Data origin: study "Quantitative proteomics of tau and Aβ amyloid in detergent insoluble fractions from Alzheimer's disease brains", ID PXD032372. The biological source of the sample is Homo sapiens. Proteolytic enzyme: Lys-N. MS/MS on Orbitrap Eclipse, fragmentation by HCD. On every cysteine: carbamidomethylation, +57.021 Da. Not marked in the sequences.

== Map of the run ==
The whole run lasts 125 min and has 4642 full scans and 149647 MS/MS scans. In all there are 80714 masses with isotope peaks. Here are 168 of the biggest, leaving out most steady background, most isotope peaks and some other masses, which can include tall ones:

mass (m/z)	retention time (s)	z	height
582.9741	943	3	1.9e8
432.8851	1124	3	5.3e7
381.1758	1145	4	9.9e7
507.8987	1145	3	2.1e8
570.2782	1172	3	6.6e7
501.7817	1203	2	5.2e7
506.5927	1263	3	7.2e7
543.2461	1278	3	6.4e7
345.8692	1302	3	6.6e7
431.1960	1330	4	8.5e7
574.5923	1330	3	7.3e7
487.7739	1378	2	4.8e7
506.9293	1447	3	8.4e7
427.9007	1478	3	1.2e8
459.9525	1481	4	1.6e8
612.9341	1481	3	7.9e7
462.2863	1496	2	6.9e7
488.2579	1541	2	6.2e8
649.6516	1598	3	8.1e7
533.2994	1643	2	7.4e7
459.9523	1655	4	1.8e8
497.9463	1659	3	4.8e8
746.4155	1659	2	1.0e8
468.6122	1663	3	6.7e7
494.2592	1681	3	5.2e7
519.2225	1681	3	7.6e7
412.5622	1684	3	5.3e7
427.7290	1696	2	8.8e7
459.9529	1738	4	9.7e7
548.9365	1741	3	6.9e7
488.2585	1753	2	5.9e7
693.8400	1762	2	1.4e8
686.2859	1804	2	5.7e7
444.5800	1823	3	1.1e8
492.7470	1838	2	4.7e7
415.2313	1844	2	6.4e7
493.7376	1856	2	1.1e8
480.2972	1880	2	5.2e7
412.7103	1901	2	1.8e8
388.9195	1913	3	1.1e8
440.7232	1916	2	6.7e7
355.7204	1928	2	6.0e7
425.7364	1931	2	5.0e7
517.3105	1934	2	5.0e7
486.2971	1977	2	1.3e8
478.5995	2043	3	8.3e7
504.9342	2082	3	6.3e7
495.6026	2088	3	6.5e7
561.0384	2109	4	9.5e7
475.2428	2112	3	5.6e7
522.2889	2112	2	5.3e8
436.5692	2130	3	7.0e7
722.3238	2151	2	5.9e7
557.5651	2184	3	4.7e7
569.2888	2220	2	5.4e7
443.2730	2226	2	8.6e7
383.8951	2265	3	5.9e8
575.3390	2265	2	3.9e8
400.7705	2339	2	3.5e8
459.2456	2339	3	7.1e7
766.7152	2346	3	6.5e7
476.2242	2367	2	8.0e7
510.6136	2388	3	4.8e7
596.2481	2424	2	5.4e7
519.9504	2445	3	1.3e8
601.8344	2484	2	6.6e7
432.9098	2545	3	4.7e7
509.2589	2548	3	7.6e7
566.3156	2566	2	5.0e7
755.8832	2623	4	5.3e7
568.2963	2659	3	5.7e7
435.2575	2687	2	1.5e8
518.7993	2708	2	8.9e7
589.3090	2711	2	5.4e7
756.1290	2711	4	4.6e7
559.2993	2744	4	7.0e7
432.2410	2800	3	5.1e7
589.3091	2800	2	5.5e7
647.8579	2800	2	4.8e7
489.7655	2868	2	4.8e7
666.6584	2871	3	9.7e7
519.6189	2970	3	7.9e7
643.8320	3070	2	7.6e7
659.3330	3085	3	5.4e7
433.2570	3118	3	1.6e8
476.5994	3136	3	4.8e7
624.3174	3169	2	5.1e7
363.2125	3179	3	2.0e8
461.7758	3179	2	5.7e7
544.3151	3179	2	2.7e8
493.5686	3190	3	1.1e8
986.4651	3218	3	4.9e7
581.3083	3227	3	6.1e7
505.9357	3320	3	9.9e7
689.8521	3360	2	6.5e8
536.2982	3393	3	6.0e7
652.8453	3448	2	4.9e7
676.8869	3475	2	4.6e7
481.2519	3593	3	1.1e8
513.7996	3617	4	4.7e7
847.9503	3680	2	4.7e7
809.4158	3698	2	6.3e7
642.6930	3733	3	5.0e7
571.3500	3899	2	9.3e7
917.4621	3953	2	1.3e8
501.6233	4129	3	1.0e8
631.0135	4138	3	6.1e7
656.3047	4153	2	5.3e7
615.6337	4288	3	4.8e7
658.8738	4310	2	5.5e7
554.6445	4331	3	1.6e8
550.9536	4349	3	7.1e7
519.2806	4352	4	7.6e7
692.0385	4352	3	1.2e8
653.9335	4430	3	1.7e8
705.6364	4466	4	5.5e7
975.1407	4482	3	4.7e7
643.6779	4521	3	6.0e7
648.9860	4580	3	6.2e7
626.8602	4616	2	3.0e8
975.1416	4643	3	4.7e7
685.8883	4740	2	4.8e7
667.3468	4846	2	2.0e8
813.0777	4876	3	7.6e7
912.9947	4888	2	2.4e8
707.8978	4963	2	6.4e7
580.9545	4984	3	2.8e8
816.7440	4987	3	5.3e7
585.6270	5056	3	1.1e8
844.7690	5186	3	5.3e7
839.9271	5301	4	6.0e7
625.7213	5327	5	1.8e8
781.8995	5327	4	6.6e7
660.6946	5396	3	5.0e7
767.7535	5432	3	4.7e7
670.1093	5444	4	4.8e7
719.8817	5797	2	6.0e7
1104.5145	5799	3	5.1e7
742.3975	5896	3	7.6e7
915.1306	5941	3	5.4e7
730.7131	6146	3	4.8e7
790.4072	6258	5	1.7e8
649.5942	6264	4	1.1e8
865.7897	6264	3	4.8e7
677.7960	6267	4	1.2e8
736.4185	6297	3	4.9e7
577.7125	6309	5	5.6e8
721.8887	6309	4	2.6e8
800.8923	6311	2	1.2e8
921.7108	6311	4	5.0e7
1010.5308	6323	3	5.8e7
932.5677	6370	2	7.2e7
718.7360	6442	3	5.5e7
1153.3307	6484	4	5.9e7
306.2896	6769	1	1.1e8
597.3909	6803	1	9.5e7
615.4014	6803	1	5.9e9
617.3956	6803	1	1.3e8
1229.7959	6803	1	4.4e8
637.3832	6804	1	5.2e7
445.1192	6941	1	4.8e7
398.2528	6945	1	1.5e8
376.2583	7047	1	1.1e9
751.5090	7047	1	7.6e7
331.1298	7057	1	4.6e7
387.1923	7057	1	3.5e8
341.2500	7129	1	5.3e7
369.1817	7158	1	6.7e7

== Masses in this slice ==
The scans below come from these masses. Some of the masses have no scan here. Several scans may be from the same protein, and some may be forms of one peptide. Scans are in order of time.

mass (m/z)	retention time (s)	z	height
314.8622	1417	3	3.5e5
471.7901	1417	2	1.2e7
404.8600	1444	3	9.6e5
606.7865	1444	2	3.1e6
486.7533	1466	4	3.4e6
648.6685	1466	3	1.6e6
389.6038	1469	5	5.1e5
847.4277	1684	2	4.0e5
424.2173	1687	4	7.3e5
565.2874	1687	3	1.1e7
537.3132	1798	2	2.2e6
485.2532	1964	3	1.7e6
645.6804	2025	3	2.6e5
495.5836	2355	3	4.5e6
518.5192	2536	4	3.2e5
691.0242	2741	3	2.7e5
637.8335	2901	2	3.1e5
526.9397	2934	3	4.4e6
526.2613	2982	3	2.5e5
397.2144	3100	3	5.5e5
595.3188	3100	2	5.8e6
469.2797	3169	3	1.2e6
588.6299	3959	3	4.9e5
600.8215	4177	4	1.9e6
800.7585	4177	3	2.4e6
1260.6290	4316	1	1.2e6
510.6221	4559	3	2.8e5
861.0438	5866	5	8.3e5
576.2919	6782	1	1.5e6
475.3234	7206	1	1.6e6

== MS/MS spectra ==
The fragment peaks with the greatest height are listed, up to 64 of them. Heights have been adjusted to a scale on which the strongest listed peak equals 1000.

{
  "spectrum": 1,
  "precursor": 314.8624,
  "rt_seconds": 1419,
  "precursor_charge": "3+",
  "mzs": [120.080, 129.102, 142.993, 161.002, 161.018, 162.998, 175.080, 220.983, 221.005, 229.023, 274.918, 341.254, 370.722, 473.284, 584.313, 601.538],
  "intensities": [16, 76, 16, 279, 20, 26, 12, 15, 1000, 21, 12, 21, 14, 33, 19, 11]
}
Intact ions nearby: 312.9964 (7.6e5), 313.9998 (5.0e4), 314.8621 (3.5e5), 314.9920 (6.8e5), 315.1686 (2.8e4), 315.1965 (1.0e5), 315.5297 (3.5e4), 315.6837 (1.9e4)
Fragment ions: 473.284 -> y4; 341.254 -> b3 +KVI; 370.722 -> b6^2+ +ENR; 584.313 -> y5-18
Peptide: KVIENRAL (confidence 0.90)
From: Tropomyosin alpha-3 chain (TPM3, P06753)

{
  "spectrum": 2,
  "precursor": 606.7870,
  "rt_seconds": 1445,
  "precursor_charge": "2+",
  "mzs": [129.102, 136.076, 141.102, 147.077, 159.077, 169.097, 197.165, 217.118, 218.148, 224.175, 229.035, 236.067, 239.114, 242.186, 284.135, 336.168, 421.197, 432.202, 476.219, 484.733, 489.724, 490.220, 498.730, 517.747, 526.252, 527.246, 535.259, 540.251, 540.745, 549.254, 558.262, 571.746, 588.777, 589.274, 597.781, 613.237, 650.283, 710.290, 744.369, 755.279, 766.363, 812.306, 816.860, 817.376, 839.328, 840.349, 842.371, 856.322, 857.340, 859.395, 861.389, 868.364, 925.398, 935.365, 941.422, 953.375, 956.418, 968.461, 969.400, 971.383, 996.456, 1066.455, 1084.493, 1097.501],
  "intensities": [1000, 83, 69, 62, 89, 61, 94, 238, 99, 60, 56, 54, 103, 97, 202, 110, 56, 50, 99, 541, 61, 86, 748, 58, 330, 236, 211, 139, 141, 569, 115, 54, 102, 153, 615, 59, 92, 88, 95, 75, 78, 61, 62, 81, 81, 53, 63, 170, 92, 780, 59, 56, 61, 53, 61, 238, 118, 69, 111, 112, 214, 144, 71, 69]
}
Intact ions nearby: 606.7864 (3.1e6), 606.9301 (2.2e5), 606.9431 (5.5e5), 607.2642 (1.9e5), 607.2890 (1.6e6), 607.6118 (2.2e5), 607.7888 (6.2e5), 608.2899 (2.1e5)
Fragment ions: 217.118 -> y2 +TP; 857.340 -> y7; 971.383 -> y8 +N; 242.186 -> b2 +KL; 744.369 -> b6; 859.395 -> b7 +D; 996.456 -> b8 +H; 498.730 -> b8^2+; 1097.501 -> b9 +T; 549.254 -> b9^2+; 336.168 -> y3-18; 710.290 -> y6-18; 839.328 -> y7-18; 953.375 -> y8-18; 1066.455 -> y9-18; 224.175 -> b2-18; 842.371 -> b7-17; 421.197 -> b7-18^2+; 489.724 -> b8-18^2+; 490.220 -> b8-17^2+; 540.251 -> b9-18^2+; 540.745 -> b9-17^2+; 968.461 -> a8; 597.781 -> prec-18^2+; 239.114 -> int HT
Peptide: KLNECVDHTP (confidence 0.99)
From: Glutathione S-transferase omega-1 (GSTO1, P78417)

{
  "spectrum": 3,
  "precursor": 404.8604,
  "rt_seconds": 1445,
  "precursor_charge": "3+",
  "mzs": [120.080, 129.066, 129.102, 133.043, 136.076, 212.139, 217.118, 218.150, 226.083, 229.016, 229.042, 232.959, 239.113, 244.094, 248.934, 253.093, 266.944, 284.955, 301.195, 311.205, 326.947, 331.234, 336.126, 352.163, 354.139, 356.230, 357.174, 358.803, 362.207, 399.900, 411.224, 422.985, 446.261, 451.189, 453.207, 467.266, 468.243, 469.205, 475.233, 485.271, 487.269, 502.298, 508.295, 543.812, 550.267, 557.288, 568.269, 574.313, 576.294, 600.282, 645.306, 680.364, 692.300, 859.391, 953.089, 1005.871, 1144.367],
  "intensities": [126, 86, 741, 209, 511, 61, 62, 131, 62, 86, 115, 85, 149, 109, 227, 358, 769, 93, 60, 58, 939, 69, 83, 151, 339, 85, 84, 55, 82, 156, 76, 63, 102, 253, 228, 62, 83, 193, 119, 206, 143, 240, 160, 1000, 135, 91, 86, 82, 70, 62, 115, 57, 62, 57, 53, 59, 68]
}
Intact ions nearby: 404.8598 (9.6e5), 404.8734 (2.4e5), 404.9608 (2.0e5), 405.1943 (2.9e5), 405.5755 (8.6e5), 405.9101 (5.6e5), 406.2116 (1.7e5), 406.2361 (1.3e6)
Fragment ions: 217.118 -> y2 +TP; 469.205 -> y4 +DH; 568.269 -> y5 +V; 356.230 -> b3 +KLN; 485.271 -> b4 +E; 645.306 -> b5 +C; 859.391 -> b7 +VD; 451.189 -> y4-18; 550.267 -> y5-18; 467.266 -> b4-18; 468.243 -> b4-17; 133.043 -> Imm-C(cam)
Peptide: KLNECVDHTP (confidence 0.90)
From: Glutathione S-transferase omega-1 (GSTO1, P78417)

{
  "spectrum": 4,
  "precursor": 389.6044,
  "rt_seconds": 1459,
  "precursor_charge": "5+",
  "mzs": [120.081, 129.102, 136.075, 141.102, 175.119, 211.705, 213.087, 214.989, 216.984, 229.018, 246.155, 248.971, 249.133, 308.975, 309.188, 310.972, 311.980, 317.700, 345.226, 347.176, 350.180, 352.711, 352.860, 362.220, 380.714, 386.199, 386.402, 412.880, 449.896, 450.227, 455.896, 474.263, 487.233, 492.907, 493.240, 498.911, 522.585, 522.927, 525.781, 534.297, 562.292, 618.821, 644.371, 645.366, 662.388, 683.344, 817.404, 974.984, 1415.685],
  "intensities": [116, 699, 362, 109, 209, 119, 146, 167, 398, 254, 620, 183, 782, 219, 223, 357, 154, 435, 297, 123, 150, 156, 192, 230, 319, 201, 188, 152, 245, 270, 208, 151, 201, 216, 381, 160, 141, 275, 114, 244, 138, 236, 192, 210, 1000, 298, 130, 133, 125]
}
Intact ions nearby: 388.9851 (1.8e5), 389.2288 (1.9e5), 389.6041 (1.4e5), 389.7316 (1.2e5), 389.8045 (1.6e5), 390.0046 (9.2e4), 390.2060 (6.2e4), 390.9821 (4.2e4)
Fragment ions: 175.119 -> y1 +R; 246.155 -> y2 +A; 345.226 -> y3 +V; 474.263 -> y4 +E; 525.781 -> y8^2+; 618.821 -> y10^2+ +AD; 412.880 -> y10^3+; 683.344 -> y11^2+ +E; 455.896 -> y11^3+; 498.911 -> y12^3+ +E; 522.585 -> y13^3+ +A; 249.133 -> b2-17; 362.220 -> b3-17; 562.292 -> b5-17; 386.199 -> prec-17^5+; 136.075 -> Imm-Y; 386.402 -> prec-17^5+ isotope
Peptide: KHIAEEADRKYEEVAR (confidence 0.99)
From: Tropomyosin alpha-3 chain (TPM3, P06753) (or a close relative)

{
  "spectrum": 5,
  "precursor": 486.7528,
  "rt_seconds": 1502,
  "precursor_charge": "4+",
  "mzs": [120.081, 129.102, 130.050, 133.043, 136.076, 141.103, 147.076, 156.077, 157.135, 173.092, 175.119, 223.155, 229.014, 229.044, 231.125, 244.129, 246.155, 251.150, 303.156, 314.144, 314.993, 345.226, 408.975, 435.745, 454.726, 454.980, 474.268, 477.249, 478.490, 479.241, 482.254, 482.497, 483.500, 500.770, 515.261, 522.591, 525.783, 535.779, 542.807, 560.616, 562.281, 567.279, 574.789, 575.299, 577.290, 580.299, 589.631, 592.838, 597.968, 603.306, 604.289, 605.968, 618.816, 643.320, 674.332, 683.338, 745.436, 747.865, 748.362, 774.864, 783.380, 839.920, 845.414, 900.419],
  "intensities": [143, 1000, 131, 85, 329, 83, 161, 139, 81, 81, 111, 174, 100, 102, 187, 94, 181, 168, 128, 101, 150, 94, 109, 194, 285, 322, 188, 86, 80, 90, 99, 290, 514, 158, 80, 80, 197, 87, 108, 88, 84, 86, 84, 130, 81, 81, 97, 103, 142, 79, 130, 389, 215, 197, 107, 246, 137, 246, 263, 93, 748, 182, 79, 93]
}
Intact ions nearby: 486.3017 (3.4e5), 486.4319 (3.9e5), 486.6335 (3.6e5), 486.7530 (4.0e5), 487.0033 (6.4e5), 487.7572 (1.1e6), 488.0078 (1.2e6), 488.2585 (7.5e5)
Same neutral mass as scan 4, in a different charge state. The peaks in common include scan 4's y1, y2, y3, y4, y8^2+, y10^2+, y11^2+ and y13^3+.
Fragment ions: 175.119 -> y1 +R; 246.155 -> y2 +A; 345.226 -> y3 +V; 474.268 -> y4 +E; 603.306 -> y5 +E; 525.783 -> y8^2+ +RKY; 618.816 -> y10^2+ +AD; 683.338 -> y11^2+ +E; 747.865 -> y12^2+ +E; 783.380 -> y13^2+ +A; 522.591 -> y13^3+; 839.920 -> y14^2+ +I; 605.968 -> y15^3+ +H; 454.726 -> y15^4+; 748.362 -> y6-18; 574.789 -> y9-17^2+; 674.332 -> y11-18^2+; 774.864 -> y13-17^2+; 482.254 -> prec-18^4+; 482.497 -> prec-17^4+; 136.076 -> Imm-Y; 454.980 -> y15^4+ isotope
Peptide: KHIAEEADRKYEEVAR (confidence 0.99)
From: Tropomyosin alpha-3 chain (TPM3, P06753) (or a close relative)

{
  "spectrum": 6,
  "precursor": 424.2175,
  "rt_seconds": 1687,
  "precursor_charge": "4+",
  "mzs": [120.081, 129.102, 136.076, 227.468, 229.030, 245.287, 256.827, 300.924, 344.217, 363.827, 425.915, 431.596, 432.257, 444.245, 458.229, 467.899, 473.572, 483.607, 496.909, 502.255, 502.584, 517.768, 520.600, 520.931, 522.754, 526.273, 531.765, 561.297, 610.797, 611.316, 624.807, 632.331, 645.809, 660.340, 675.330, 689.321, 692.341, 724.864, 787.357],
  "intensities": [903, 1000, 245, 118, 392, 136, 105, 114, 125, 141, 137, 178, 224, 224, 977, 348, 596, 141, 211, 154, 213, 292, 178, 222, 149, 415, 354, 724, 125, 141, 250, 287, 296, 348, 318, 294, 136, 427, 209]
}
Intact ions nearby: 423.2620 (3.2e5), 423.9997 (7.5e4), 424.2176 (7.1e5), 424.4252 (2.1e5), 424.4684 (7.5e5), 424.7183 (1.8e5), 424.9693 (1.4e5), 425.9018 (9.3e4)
Fragment ions: 432.257 -> y4; 561.297 -> y5 +E; 632.331 -> y6 +A; 458.229 -> b4; 531.765 -> b9^2+; 473.572 -> b12^3+ +AER; 502.584 -> b13^3+ +S; 120.081 -> Imm-F
Peptide: KEAETRAEFAERSVA (confidence 0.90)
From: Tropomyosin alpha-3 chain (TPM3, P06753) (or a close relative)

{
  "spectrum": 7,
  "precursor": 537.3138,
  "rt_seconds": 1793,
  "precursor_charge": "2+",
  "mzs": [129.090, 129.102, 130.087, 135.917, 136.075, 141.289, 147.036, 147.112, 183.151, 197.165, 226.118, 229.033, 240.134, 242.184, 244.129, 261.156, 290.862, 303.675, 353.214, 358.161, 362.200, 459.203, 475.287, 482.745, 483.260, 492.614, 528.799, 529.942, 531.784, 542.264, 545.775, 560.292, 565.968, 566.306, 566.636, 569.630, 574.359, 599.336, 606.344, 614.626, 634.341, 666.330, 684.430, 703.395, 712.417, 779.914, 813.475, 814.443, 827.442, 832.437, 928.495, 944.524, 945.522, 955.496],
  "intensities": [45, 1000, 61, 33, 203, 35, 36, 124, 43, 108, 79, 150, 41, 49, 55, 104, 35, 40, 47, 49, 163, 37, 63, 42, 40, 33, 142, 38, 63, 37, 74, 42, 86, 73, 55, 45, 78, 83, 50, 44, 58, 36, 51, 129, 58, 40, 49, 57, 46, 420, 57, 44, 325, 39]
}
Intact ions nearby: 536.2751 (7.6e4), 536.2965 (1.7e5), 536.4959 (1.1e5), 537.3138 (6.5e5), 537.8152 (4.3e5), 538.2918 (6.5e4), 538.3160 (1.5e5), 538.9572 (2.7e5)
Fragment ions: 147.112 -> y1 +K; 261.156 -> y2 +N; 362.200 -> y3 +T; 475.287 -> y4 +L; 574.359 -> y5 +V; 703.395 -> y6 +E; 832.437 -> y7 +E; 945.522 -> y8 +L; 242.184 -> b2 +KL; 599.336 -> b5 +EEV; 712.417 -> b6 +L; 813.475 -> b7 +T; 129.102 -> y1-18; 130.087 -> y1-17; 244.129 -> y2-17; 814.443 -> y7-18; 928.495 -> y8-17; 353.214 -> b3-18; 684.430 -> a6; 528.799 -> prec-17^2+; 358.161 -> int EEV
Peptide: KLEEVLTNK (confidence 0.99)
From: Glutathione S-transferase omega-1 (GSTO1, P78417)

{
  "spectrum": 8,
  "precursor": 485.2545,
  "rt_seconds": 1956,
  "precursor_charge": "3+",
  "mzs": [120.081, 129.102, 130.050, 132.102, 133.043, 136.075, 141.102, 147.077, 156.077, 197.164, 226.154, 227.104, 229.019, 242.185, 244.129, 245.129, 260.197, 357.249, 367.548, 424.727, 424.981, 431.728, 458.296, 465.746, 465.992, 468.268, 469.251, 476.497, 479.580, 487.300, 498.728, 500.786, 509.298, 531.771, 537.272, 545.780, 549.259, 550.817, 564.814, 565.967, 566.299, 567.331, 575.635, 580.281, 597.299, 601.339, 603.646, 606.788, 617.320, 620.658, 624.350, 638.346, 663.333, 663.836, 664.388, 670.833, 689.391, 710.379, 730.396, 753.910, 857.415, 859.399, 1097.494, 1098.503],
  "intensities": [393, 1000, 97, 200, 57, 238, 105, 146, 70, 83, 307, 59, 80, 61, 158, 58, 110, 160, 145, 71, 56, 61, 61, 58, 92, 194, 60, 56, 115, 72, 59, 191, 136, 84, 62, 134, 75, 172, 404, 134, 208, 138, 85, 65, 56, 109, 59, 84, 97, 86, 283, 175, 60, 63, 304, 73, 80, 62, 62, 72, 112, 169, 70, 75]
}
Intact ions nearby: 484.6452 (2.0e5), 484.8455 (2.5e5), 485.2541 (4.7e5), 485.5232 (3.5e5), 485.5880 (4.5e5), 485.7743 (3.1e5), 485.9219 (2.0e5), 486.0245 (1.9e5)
Relative to scan 2, this peptide measures about 241.18 Da heavier. The peaks in common include that scan's b2, b7, b8^2+, b9 and b9^2+. Moved by the same mass: scan 2's y2 to 458.296 (y4 here), y7 to 1098.503 (y9 here).
Fragment ions: 132.102 -> y1 +L; 260.197 -> y2 +K; 357.249 -> y3 +P; 458.296 -> y4 +T; 710.379 -> y6 +DH; 1098.503 -> y9 +ECV; 606.788 -> y10^2+ +N; 663.333 -> y11^2+ +L; 242.185 -> b2 +KL; 859.399 -> b7; 498.728 -> b8^2+ +H; 1097.494 -> b9 +T; 549.259 -> b9^2+; 479.580 -> prec-17^3+; 133.043 -> Imm-C(cam); 663.836 -> y11^2+ isotope
Peptide: KLNECVDHTPKL (confidence 0.99)
From: Glutathione S-transferase omega-1 (GSTO1, P78417)

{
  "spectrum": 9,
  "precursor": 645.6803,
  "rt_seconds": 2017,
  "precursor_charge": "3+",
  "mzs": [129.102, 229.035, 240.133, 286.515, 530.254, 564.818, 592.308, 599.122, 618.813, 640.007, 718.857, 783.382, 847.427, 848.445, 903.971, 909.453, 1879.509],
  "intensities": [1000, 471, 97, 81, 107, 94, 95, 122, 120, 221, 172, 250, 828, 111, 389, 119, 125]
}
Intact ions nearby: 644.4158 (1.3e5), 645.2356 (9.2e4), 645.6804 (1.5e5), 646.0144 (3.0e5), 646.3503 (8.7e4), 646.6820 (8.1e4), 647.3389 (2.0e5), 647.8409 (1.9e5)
Fragment ions: 618.813 -> y11^2+; 718.857 -> y13^2+ +AE; 783.382 -> y14^2+ +E; 847.427 -> y15^2+ +K; 903.971 -> y16^2+ +L; 640.007 -> prec-17^3+
Peptide: KLKEAETRAEFAERSVA (confidence 0.90)
From: Tropomyosin alpha-3 chain (TPM3, P06753) (or a close relative)

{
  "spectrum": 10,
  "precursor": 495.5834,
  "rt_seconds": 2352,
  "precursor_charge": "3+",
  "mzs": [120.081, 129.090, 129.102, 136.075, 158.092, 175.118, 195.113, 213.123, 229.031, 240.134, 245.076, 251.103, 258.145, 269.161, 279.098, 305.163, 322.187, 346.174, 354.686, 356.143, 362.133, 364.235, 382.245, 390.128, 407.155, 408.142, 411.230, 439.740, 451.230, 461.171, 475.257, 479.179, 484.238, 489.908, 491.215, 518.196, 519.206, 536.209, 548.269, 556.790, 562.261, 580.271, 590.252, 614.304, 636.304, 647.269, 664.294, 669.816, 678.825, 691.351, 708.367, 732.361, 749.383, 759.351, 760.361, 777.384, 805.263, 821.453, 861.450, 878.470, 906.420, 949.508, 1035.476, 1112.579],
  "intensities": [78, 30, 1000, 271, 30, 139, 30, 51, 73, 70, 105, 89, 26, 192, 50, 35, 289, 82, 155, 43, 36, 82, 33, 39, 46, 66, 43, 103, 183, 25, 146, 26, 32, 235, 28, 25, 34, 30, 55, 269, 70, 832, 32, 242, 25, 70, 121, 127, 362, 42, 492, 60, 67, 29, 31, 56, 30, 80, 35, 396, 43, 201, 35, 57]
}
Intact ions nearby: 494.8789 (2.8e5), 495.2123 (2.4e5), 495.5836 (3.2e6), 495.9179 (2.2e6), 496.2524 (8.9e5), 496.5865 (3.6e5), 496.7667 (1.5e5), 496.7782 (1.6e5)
Fragment ions: 175.118 -> y1 +R; 322.187 -> y2 +F; 451.230 -> y3 +E; 580.271 -> y4 +E; 708.367 -> y5 +K; 354.686 -> y5^2+; 821.453 -> y6 +L; 411.230 -> y6^2+; 878.470 -> y7 +G; 439.740 -> y7^2+; 949.508 -> y8 +A; 475.257 -> y8^2+; 1112.579 -> y9 +Y; 556.790 -> y9^2+; 614.304 -> y10^2+ +D; 678.825 -> y11^2+ +E; 258.145 -> b2 +KE; 664.294 -> b6; 777.384 -> b7 +L; 158.092 -> y1-17; 305.163 -> y2-17; 562.261 -> y4-18; 346.174 -> y5-17^2+; 861.450 -> y7-17; 548.269 -> y9-17^2+; 669.816 -> y11-18^2+; 240.134 -> b2-18; 356.143 -> b3-17; 519.206 -> b4-17; 590.252 -> b5-17; 647.269 -> b6-17; 760.361 -> b7-17; 749.383 -> a7; 489.908 -> prec-17^3+; 245.076 -> int ED; 251.103 -> int DY-28; 279.098 -> int DY; 390.128 -> int EDY-18; 407.155 -> int DYAG; 408.142 -> int EDY; 479.179 -> int EDYA; 120.081 -> Imm-F; 136.075 -> Imm-Y
Peptide: KEDYAGLKEEFR (confidence 0.99)
From: Glutathione S-transferase omega-1 (GSTO1, P78417)

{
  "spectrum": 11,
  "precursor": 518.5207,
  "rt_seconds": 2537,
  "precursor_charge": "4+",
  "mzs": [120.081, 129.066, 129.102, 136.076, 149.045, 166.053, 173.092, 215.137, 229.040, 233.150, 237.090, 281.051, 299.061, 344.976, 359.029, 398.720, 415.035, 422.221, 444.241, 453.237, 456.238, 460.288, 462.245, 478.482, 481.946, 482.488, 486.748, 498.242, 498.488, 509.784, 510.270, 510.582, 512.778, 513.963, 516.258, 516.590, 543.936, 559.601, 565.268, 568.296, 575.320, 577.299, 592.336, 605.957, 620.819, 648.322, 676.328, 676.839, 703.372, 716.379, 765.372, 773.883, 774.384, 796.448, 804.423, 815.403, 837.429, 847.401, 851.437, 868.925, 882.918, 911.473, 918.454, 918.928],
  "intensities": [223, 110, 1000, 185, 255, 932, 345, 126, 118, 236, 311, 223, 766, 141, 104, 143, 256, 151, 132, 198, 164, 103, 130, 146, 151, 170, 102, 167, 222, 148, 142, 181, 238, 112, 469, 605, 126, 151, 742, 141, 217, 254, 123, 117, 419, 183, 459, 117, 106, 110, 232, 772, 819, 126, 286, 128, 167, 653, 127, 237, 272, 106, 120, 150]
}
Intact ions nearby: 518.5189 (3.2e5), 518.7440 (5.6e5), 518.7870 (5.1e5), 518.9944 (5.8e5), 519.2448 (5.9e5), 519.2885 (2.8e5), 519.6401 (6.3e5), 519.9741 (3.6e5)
Fragment ions: 498.242 -> y4; 796.448 -> y7 +GLK; 398.720 -> y7^2+; 911.473 -> y8 +D; 456.238 -> y8^2+; 512.778 -> y9^2+ +I; 577.299 -> y10^2+ +E; 620.819 -> y11^2+ +S; 648.322 -> y17^3+; 460.288 -> b4; 575.320 -> b5 +D; 703.372 -> b6 +Q; 918.454 -> b8 +QS; 568.296 -> y10-18^2+; 676.328 -> y12-17^2+; 120.081 -> Imm-F
Peptide: KFLADQQSEIDGLKGRHE (confidence 0.99)
From: Nucleoprotein TPR (TPR, P12270)

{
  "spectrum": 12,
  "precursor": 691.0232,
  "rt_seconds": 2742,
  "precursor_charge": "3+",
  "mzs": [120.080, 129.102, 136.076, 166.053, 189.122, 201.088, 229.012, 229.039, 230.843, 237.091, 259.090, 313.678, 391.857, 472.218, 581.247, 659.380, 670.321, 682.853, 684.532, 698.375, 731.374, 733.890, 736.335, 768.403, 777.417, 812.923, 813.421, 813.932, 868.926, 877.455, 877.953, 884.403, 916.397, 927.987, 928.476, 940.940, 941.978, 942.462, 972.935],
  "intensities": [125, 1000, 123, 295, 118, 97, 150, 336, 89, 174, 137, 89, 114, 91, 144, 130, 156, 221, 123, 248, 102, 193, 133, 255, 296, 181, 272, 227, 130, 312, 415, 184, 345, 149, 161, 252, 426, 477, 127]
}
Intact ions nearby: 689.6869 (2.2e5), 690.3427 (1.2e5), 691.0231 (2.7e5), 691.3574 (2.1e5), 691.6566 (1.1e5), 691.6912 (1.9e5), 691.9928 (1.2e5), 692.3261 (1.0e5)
Fragment ions: 189.122 -> y2 +VA; 698.375 -> b13^2+; 733.890 -> b14^2+ +A; 777.417 -> b15^2+ +S; 812.923 -> b16^2+ +A; 877.455 -> b17^2+ +E; 941.978 -> b18^2+ +E; 768.403 -> b15-18^2+; 868.926 -> b17-17^2+; 136.076 -> Imm-Y; 813.421 -> b16^2+ isotope; 877.953 -> b17^2+ isotope
Peptide: KNQAAIQGRPPYAASAEEVA (confidence 0.90)
From: Constitutive coactivator of PPAR-gamma-like protein 1 (FAM120A, Q9NZB2)

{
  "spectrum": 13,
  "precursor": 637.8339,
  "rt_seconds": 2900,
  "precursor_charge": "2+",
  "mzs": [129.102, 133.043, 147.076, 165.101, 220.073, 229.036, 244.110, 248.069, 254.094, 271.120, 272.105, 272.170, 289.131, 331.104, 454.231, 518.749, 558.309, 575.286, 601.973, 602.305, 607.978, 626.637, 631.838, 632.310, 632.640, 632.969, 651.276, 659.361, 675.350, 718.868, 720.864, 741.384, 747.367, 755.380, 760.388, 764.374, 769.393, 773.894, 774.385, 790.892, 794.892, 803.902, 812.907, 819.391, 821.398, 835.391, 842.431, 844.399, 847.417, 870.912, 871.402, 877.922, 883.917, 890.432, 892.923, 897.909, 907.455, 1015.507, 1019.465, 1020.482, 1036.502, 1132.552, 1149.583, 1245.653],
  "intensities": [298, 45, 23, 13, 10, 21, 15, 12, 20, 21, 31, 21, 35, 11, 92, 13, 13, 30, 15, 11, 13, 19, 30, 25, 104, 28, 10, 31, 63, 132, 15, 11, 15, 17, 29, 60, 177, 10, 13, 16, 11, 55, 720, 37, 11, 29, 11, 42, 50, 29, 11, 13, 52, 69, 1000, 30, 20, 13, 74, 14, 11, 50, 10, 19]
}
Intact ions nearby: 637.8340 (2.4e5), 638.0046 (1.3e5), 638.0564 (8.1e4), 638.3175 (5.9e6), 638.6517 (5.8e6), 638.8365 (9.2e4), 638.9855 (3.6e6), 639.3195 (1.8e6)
Fragment ions: none made
Peptide: unidentified

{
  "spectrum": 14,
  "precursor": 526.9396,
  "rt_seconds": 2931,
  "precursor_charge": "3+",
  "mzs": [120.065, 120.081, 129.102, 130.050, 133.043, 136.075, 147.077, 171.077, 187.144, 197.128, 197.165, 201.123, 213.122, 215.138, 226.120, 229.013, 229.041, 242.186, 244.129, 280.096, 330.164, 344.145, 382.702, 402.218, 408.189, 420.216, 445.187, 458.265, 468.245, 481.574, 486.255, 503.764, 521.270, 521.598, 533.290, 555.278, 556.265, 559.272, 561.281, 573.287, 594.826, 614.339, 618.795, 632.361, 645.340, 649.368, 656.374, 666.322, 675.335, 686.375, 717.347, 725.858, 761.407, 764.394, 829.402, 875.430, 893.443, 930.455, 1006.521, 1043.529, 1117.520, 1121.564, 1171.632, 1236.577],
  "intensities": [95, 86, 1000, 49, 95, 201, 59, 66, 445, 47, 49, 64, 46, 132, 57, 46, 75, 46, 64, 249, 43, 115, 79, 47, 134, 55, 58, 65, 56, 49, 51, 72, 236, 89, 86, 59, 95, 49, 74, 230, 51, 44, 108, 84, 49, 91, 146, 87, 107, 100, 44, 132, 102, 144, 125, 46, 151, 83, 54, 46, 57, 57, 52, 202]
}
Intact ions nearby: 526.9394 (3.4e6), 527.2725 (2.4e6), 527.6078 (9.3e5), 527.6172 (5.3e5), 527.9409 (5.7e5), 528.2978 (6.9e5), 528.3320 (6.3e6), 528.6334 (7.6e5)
Fragment ions: 120.065 -> y1 +T; 280.096 -> y2 +C; 408.189 -> y3 +K; 521.270 -> y4 +L; 649.368 -> y5 +K; 764.394 -> y6 +D; 382.702 -> y6^2+; 893.443 -> y7 +E; 1006.521 -> y8 +L; 503.764 -> y8^2+; 1121.564 -> y9 +D; 561.281 -> y9^2+; 1236.577 -> y10 +D; 618.795 -> y10^2+; 675.335 -> y11^2+ +I; 725.858 -> y12^2+ +T; 458.265 -> b4; 573.287 -> b5 +D; 686.375 -> b6 +L; 930.455 -> b8 +ED; 1171.632 -> b10 +KL; 875.430 -> y7-18; 666.322 -> y11-18^2+; 717.347 -> y12-17^2+; 213.122 -> b2-17; 555.278 -> b5-18; 556.265 -> b5-17; 187.144 -> int TI-28; 197.128 -> int TI-18; 215.138 -> int TI; 242.186 -> int KL; 244.129 -> int DK; 330.164 -> int TID; 344.145 -> int IDD; 402.218 -> int LKC; 486.255 -> int LEDK; 133.043 -> Imm-C(cam)
Peptide: KTIDDLEDKLKCT (confidence 0.99)
From: a variant or close relative of Tropomyosin alpha-3 chain (TPM3, P06753)
Probable second peptide in the scan: KQISQAYEVLSDAK/3 at m/z 527.28, with 533.290 -> y5; 632.361 -> y6; 656.374 -> b6; 761.407 -> y7

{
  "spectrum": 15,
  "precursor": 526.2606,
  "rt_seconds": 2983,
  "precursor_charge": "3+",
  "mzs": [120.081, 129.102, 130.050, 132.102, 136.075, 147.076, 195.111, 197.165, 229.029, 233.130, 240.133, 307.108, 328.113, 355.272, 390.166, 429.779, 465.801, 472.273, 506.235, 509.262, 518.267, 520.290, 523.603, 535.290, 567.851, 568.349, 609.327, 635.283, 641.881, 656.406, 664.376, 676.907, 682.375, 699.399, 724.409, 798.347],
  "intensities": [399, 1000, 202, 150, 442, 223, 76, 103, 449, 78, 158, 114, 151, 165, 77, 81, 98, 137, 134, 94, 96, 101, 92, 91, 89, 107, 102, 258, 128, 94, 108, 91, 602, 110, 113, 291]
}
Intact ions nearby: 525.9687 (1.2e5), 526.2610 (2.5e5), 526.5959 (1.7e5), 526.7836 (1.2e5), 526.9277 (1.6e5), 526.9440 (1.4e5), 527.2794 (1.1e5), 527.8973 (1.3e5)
Fragment ions: 147.076 -> y1 +Q; 307.108 -> y2 +C; 506.235 -> y4 +KA; 635.283 -> y5 +E; 798.347 -> y6 +Y; 355.272 -> b3 +KLL; 682.375 -> b6 +PDD; 130.050 -> y1-17; 664.376 -> b6-18; 328.113 -> int PDD; 390.166 -> int PYE; 136.075 -> Imm-Y
Peptide: KLLPDDPYEKACQ (confidence 0.99)
From: Glutathione S-transferase omega-1 (GSTO1, P78417)

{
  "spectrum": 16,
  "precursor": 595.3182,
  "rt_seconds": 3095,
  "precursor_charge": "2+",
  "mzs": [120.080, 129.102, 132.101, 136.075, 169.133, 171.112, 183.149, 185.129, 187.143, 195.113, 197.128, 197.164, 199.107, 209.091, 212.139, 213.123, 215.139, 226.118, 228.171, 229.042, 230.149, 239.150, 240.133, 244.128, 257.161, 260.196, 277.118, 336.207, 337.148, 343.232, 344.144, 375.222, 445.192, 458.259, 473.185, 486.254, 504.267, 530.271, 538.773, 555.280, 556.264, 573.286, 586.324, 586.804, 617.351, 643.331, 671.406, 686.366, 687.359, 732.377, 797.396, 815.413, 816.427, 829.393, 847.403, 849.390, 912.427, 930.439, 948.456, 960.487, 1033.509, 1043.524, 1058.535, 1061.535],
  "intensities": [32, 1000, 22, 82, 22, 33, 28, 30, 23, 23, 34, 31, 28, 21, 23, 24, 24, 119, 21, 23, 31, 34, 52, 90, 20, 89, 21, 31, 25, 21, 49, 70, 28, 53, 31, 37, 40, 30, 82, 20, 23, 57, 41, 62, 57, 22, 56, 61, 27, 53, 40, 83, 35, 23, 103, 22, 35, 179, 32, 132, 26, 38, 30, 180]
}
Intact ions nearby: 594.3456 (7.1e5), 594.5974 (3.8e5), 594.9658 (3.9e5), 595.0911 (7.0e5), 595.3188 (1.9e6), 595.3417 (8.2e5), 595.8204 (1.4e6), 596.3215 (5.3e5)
Relative to scan 14, the neutral mass is about 389.18 Da lighter. Recurring here: scan 14's b4, b5, b6 and b8. Shifted by that mass: that scan's y5 to 260.196 (y2 here), y6 to 375.222 (y3 here), y7 to 504.267 (y4 here), y8 to 617.351 (y5 here), y9 to 732.377 (y6 here).
Fragment ions: 132.101 -> y1 +L; 260.196 -> y2 +K; 375.222 -> y3 +D; 504.267 -> y4 +E; 617.351 -> y5 +L; 732.377 -> y6 +D; 847.403 -> y7 +D; 960.487 -> y8 +I; 1061.535 -> y9 +T; 230.149 -> b2 +KT; 343.232 -> b3 +I; 458.259 -> b4 +D; 573.286 -> b5 +D; 686.366 -> b6 +L; 815.413 -> b7 +E; 930.439 -> b8 +D; 1058.535 -> b9 +K; 486.254 -> y4-18; 829.393 -> y7-18; 1043.524 -> y9-18; 212.139 -> b2-18; 213.123 -> b2-17; 555.280 -> b5-18; 556.264 -> b5-17; 797.396 -> b7-18; 912.427 -> b8-18; 586.804 -> prec-17^2+; 187.143 -> int TI-28; 197.128 -> int TI-18; 215.139 -> int TI; 244.128 -> int DK; 344.144 -> int IDD; 445.192 -> int TIDD; 473.185 -> int DDLE
Peptide: KTIDDLEDKL (confidence 0.99)
From: a variant or close relative of Tropomyosin alpha-3 chain (TPM3, P06753)

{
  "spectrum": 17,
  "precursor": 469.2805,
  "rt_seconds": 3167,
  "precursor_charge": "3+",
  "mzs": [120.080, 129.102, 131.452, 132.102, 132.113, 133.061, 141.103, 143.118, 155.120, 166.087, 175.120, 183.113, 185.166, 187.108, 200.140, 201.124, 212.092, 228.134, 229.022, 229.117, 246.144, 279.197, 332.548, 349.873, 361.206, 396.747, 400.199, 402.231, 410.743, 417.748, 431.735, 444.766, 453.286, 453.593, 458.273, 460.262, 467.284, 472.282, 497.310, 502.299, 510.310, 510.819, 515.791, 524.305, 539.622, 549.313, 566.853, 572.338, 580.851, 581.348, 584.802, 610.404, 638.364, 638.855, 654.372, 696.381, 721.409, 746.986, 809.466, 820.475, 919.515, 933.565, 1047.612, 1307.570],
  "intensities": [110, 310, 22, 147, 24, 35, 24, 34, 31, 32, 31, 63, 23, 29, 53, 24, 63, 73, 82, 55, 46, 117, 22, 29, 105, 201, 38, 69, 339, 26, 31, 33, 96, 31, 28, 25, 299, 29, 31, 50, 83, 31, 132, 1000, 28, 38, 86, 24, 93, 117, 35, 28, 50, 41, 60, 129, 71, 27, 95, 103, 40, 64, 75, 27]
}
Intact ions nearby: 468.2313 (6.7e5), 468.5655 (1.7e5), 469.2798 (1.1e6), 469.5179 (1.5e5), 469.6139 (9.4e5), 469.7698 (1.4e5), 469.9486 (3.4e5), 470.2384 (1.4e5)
Fragment ions: 132.102 -> y1 +L; 246.144 -> y2 +N; 721.409 -> b6; 361.206 -> b6^2+; 820.475 -> b7 +V; 410.743 -> b7^2+; 933.565 -> b8 +I; 467.284 -> b8^2+; 1047.612 -> b9 +N; 524.305 -> b9^2+; 580.851 -> b10^2+ +I; 228.134 -> y2-18; 229.117 -> y2-17; 141.103 -> b3-18^2+; 402.231 -> b7-17^2+; 458.273 -> b8-18^2+; 515.791 -> b9-17^2+; 572.338 -> b10-17^2+; 581.348 -> b10^2+ isotope
Peptide: KGIRHEVININL (confidence 0.99)
From: Glutathione S-transferase omega-1 (GSTO1, P78417)

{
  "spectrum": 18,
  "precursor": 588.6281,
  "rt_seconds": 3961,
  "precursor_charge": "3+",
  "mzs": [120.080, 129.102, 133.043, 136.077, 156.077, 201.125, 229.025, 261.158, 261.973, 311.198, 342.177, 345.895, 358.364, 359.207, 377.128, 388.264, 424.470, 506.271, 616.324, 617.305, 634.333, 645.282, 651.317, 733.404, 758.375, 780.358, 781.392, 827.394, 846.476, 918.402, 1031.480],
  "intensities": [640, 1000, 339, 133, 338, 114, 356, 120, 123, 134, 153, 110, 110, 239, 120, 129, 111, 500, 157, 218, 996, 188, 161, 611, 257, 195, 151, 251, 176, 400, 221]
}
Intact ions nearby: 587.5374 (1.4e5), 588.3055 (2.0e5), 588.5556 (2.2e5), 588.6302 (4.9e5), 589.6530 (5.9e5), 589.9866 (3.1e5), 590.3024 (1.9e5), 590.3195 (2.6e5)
Fragment ions: 359.207 -> y3 +PSR; 506.271 -> y4 +F; 634.333 -> y5 +Q; 733.404 -> y6 +V; 846.476 -> y7 +L; 645.282 -> b6; 758.375 -> b7 +L; 918.402 -> b8 +C; 1031.480 -> b9 +L; 342.177 -> y3-17; 616.324 -> y5-18; 617.305 -> y5-17; 120.080 -> b2-18^2+; 201.125 -> int SL; 133.043 -> Imm-C(cam)
Peptide: KQEDGSLCLVQFPSR (confidence 0.99)
From: Signal recognition particle 19 kDa protein (SRP19, P09132)

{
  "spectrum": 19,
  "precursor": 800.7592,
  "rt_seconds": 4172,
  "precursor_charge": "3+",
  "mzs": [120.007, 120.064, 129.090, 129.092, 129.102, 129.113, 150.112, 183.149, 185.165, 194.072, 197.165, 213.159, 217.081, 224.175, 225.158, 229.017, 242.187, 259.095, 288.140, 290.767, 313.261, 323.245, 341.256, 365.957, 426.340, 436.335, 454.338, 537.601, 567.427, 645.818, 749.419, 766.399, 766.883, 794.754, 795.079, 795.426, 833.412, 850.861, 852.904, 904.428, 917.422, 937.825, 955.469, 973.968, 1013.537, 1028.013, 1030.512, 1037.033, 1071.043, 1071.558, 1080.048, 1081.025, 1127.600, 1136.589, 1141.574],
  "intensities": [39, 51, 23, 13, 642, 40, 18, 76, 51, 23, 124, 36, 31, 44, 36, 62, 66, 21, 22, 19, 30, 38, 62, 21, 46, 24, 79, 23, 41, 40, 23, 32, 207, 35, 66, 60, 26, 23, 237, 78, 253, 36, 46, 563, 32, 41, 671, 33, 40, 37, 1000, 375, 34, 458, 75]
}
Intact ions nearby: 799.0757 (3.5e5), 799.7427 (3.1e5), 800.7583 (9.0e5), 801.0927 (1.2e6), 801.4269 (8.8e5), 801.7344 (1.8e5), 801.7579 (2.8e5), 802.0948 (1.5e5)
Fragment ions: 904.428 -> y8; 645.818 -> y11^2+ +RTE; 766.883 -> y13^2+ +LE; 852.904 -> y15^2+ +GD; 917.422 -> y16^2+ +E; 973.968 -> y17^2+ +I; 1030.512 -> y18^2+ +I; 1080.048 -> y19^2+ +V; 1136.589 -> y20^2+ +L; 242.187 -> b2 +KL; 341.256 -> b3 +V; 454.338 -> b4 +I; 567.427 -> b5 +I; 217.081 -> y2-18; 1071.043 -> y19-18^2+; 224.175 -> b2-18; 225.158 -> b2-17; 323.245 -> b3-18; 436.335 -> b4-18; 313.261 -> a3; 794.754 -> prec-18^3+; 795.079 -> prec-17^3+; 185.165 -> int LV-28; 213.159 -> int LV; 259.095 -> int EE; 129.113 -> Imm-R
Peptide: KLVIIEGDLERTEERAELAES (confidence 0.90)
From: Tropomyosin alpha-3 chain (TPM3, P06753)

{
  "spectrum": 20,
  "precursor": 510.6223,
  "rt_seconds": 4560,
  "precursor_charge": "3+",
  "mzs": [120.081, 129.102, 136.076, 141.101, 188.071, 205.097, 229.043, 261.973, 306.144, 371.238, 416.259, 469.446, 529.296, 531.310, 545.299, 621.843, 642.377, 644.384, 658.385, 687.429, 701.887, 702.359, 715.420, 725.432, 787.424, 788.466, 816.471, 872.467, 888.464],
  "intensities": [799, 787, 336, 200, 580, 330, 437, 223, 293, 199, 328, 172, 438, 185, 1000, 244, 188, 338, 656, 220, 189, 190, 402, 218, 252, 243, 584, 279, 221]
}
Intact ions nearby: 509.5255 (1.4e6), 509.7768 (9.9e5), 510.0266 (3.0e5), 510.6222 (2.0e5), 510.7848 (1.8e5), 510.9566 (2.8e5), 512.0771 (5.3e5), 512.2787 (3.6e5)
Fragment ions: 416.259 -> y3 +QLR; 545.299 -> y4 +E; 658.385 -> y5 +L; 787.424 -> y6 +E; 888.464 -> y7 +T; 529.296 -> b5; 642.377 -> b6 +L; 872.467 -> b8 +TE
Peptide: KLESALTELEQLR (confidence 0.99)
From: Nucleoprotein TPR (TPR, P12270)

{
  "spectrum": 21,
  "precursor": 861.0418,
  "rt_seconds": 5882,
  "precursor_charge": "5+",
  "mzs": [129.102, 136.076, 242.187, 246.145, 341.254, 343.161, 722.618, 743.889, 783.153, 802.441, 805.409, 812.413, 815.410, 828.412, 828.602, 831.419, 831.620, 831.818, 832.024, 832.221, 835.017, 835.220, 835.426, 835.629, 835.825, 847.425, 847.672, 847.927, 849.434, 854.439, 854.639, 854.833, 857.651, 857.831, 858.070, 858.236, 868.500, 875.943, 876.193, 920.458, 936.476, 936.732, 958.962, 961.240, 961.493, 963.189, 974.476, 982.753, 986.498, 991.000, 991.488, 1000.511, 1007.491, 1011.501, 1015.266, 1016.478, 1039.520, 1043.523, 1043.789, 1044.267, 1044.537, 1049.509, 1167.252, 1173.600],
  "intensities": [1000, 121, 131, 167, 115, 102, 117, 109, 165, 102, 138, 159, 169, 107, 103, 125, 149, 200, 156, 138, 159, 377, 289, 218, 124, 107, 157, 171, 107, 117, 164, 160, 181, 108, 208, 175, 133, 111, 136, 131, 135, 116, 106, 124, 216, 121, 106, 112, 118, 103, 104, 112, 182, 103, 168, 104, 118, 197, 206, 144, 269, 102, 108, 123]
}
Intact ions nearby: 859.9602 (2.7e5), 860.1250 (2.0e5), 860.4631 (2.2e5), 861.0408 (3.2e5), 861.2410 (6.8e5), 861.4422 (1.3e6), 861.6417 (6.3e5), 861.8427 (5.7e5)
Fragment ions: 246.145 -> y2 +NL; 802.441 -> y7; 1173.600 -> y10 +EEL; 835.426 -> y36^5+; 242.187 -> b2 +KL; 341.254 -> b3 +V; 868.500 -> b8; 1000.511 -> b26^3+; 1043.523 -> b27^3+ +E; 1167.252 -> b30^3+ +EEL; 343.161 -> y3-17; 857.651 -> prec-17^5+; 835.629 -> y36^5+ isotope; 835.825 -> y36^5+ 2nd isotope
Peptide: KLVIIEGDLERTEERAELAESKCSELEEELKNVTNNL (confidence 0.60); else something unlisted (confidence 0.40)
From: Tropomyosin alpha-3 chain (TPM3, P06753), if the peptide is right

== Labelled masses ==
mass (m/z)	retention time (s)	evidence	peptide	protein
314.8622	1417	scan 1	KVIENRAL	TPM3
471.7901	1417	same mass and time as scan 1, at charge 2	KVIENRAL	TPM3
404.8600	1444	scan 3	KLNECVDHTP	GSTO1
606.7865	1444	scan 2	KLNECVDHTP	GSTO1
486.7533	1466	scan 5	KHIAEEADRKYEEVAR	TPM3 (or a close relative)
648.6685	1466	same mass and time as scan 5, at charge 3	KHIAEEADRKYEEVAR	TPM3 (or a close relative)
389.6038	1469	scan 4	KHIAEEADRKYEEVAR	TPM3 (or a close relative)
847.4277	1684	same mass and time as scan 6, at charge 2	KEAETRAEFAERSVA	TPM3 (or a close relative)
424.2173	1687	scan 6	KEAETRAEFAERSVA	TPM3 (or a close relative)
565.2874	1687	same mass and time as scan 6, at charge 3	KEAETRAEFAERSVA	TPM3 (or a close relative)
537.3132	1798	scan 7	KLEEVLTNK	GSTO1
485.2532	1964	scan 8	KLNECVDHTPKL	GSTO1
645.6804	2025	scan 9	KLKEAETRAEFAERSVA	TPM3 (or a close relative)
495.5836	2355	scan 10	KEDYAGLKEEFR	GSTO1
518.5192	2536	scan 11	KFLADQQSEIDGLKGRHE	TPR
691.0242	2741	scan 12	KNQAAIQGRPPYAASAEEVA	FAM120A
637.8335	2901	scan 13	unlabelled	-
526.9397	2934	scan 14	KTIDDLEDKLKCT	a variant or close relative of TPM3
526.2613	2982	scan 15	KLLPDDPYEKACQ	GSTO1
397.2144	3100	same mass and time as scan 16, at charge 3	KTIDDLEDKL	a variant or close relative of TPM3
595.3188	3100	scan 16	KTIDDLEDKL	a variant or close relative of TPM3
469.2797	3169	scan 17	KGIRHEVININL	GSTO1
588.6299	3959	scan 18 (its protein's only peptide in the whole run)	KQEDGSLCLVQFPSR	SRP19 (rests on one peptide)
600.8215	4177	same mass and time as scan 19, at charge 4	KLVIIEGDLERTEERAELAES	TPM3
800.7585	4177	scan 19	KLVIIEGDLERTEERAELAES	TPM3
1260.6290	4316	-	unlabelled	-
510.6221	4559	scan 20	KLESALTELEQLR	TPR
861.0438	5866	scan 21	KLVIIEGDLERTEERAELAESKCSELEEELKNVTNNL (uncertain)	TPM3, if the peptide is right
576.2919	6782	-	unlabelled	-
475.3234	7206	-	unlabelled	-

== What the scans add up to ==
- Scans 1, 4, 5, 6, 9, 14, 16 and 19: 7 peptides of Tropomyosin alpha-3 chain (TPM3, P06753) or of its close relatives. Scan 21 may belong here too.
- Scans 2, 3, 7, 8, 10, 15 and 17: 6 peptides of Glutathione S-transferase omega-1 (GSTO1, P78417). These scans cover residues 45-56, 101-113, 136-147, 152-160 and 188-199 of its 241 residues.
- Scans 11 and 20: 2 peptides of Nucleoprotein TPR (TPR, P12270). These scans cover residues 27-44 and 582-594 of its 2363 residues.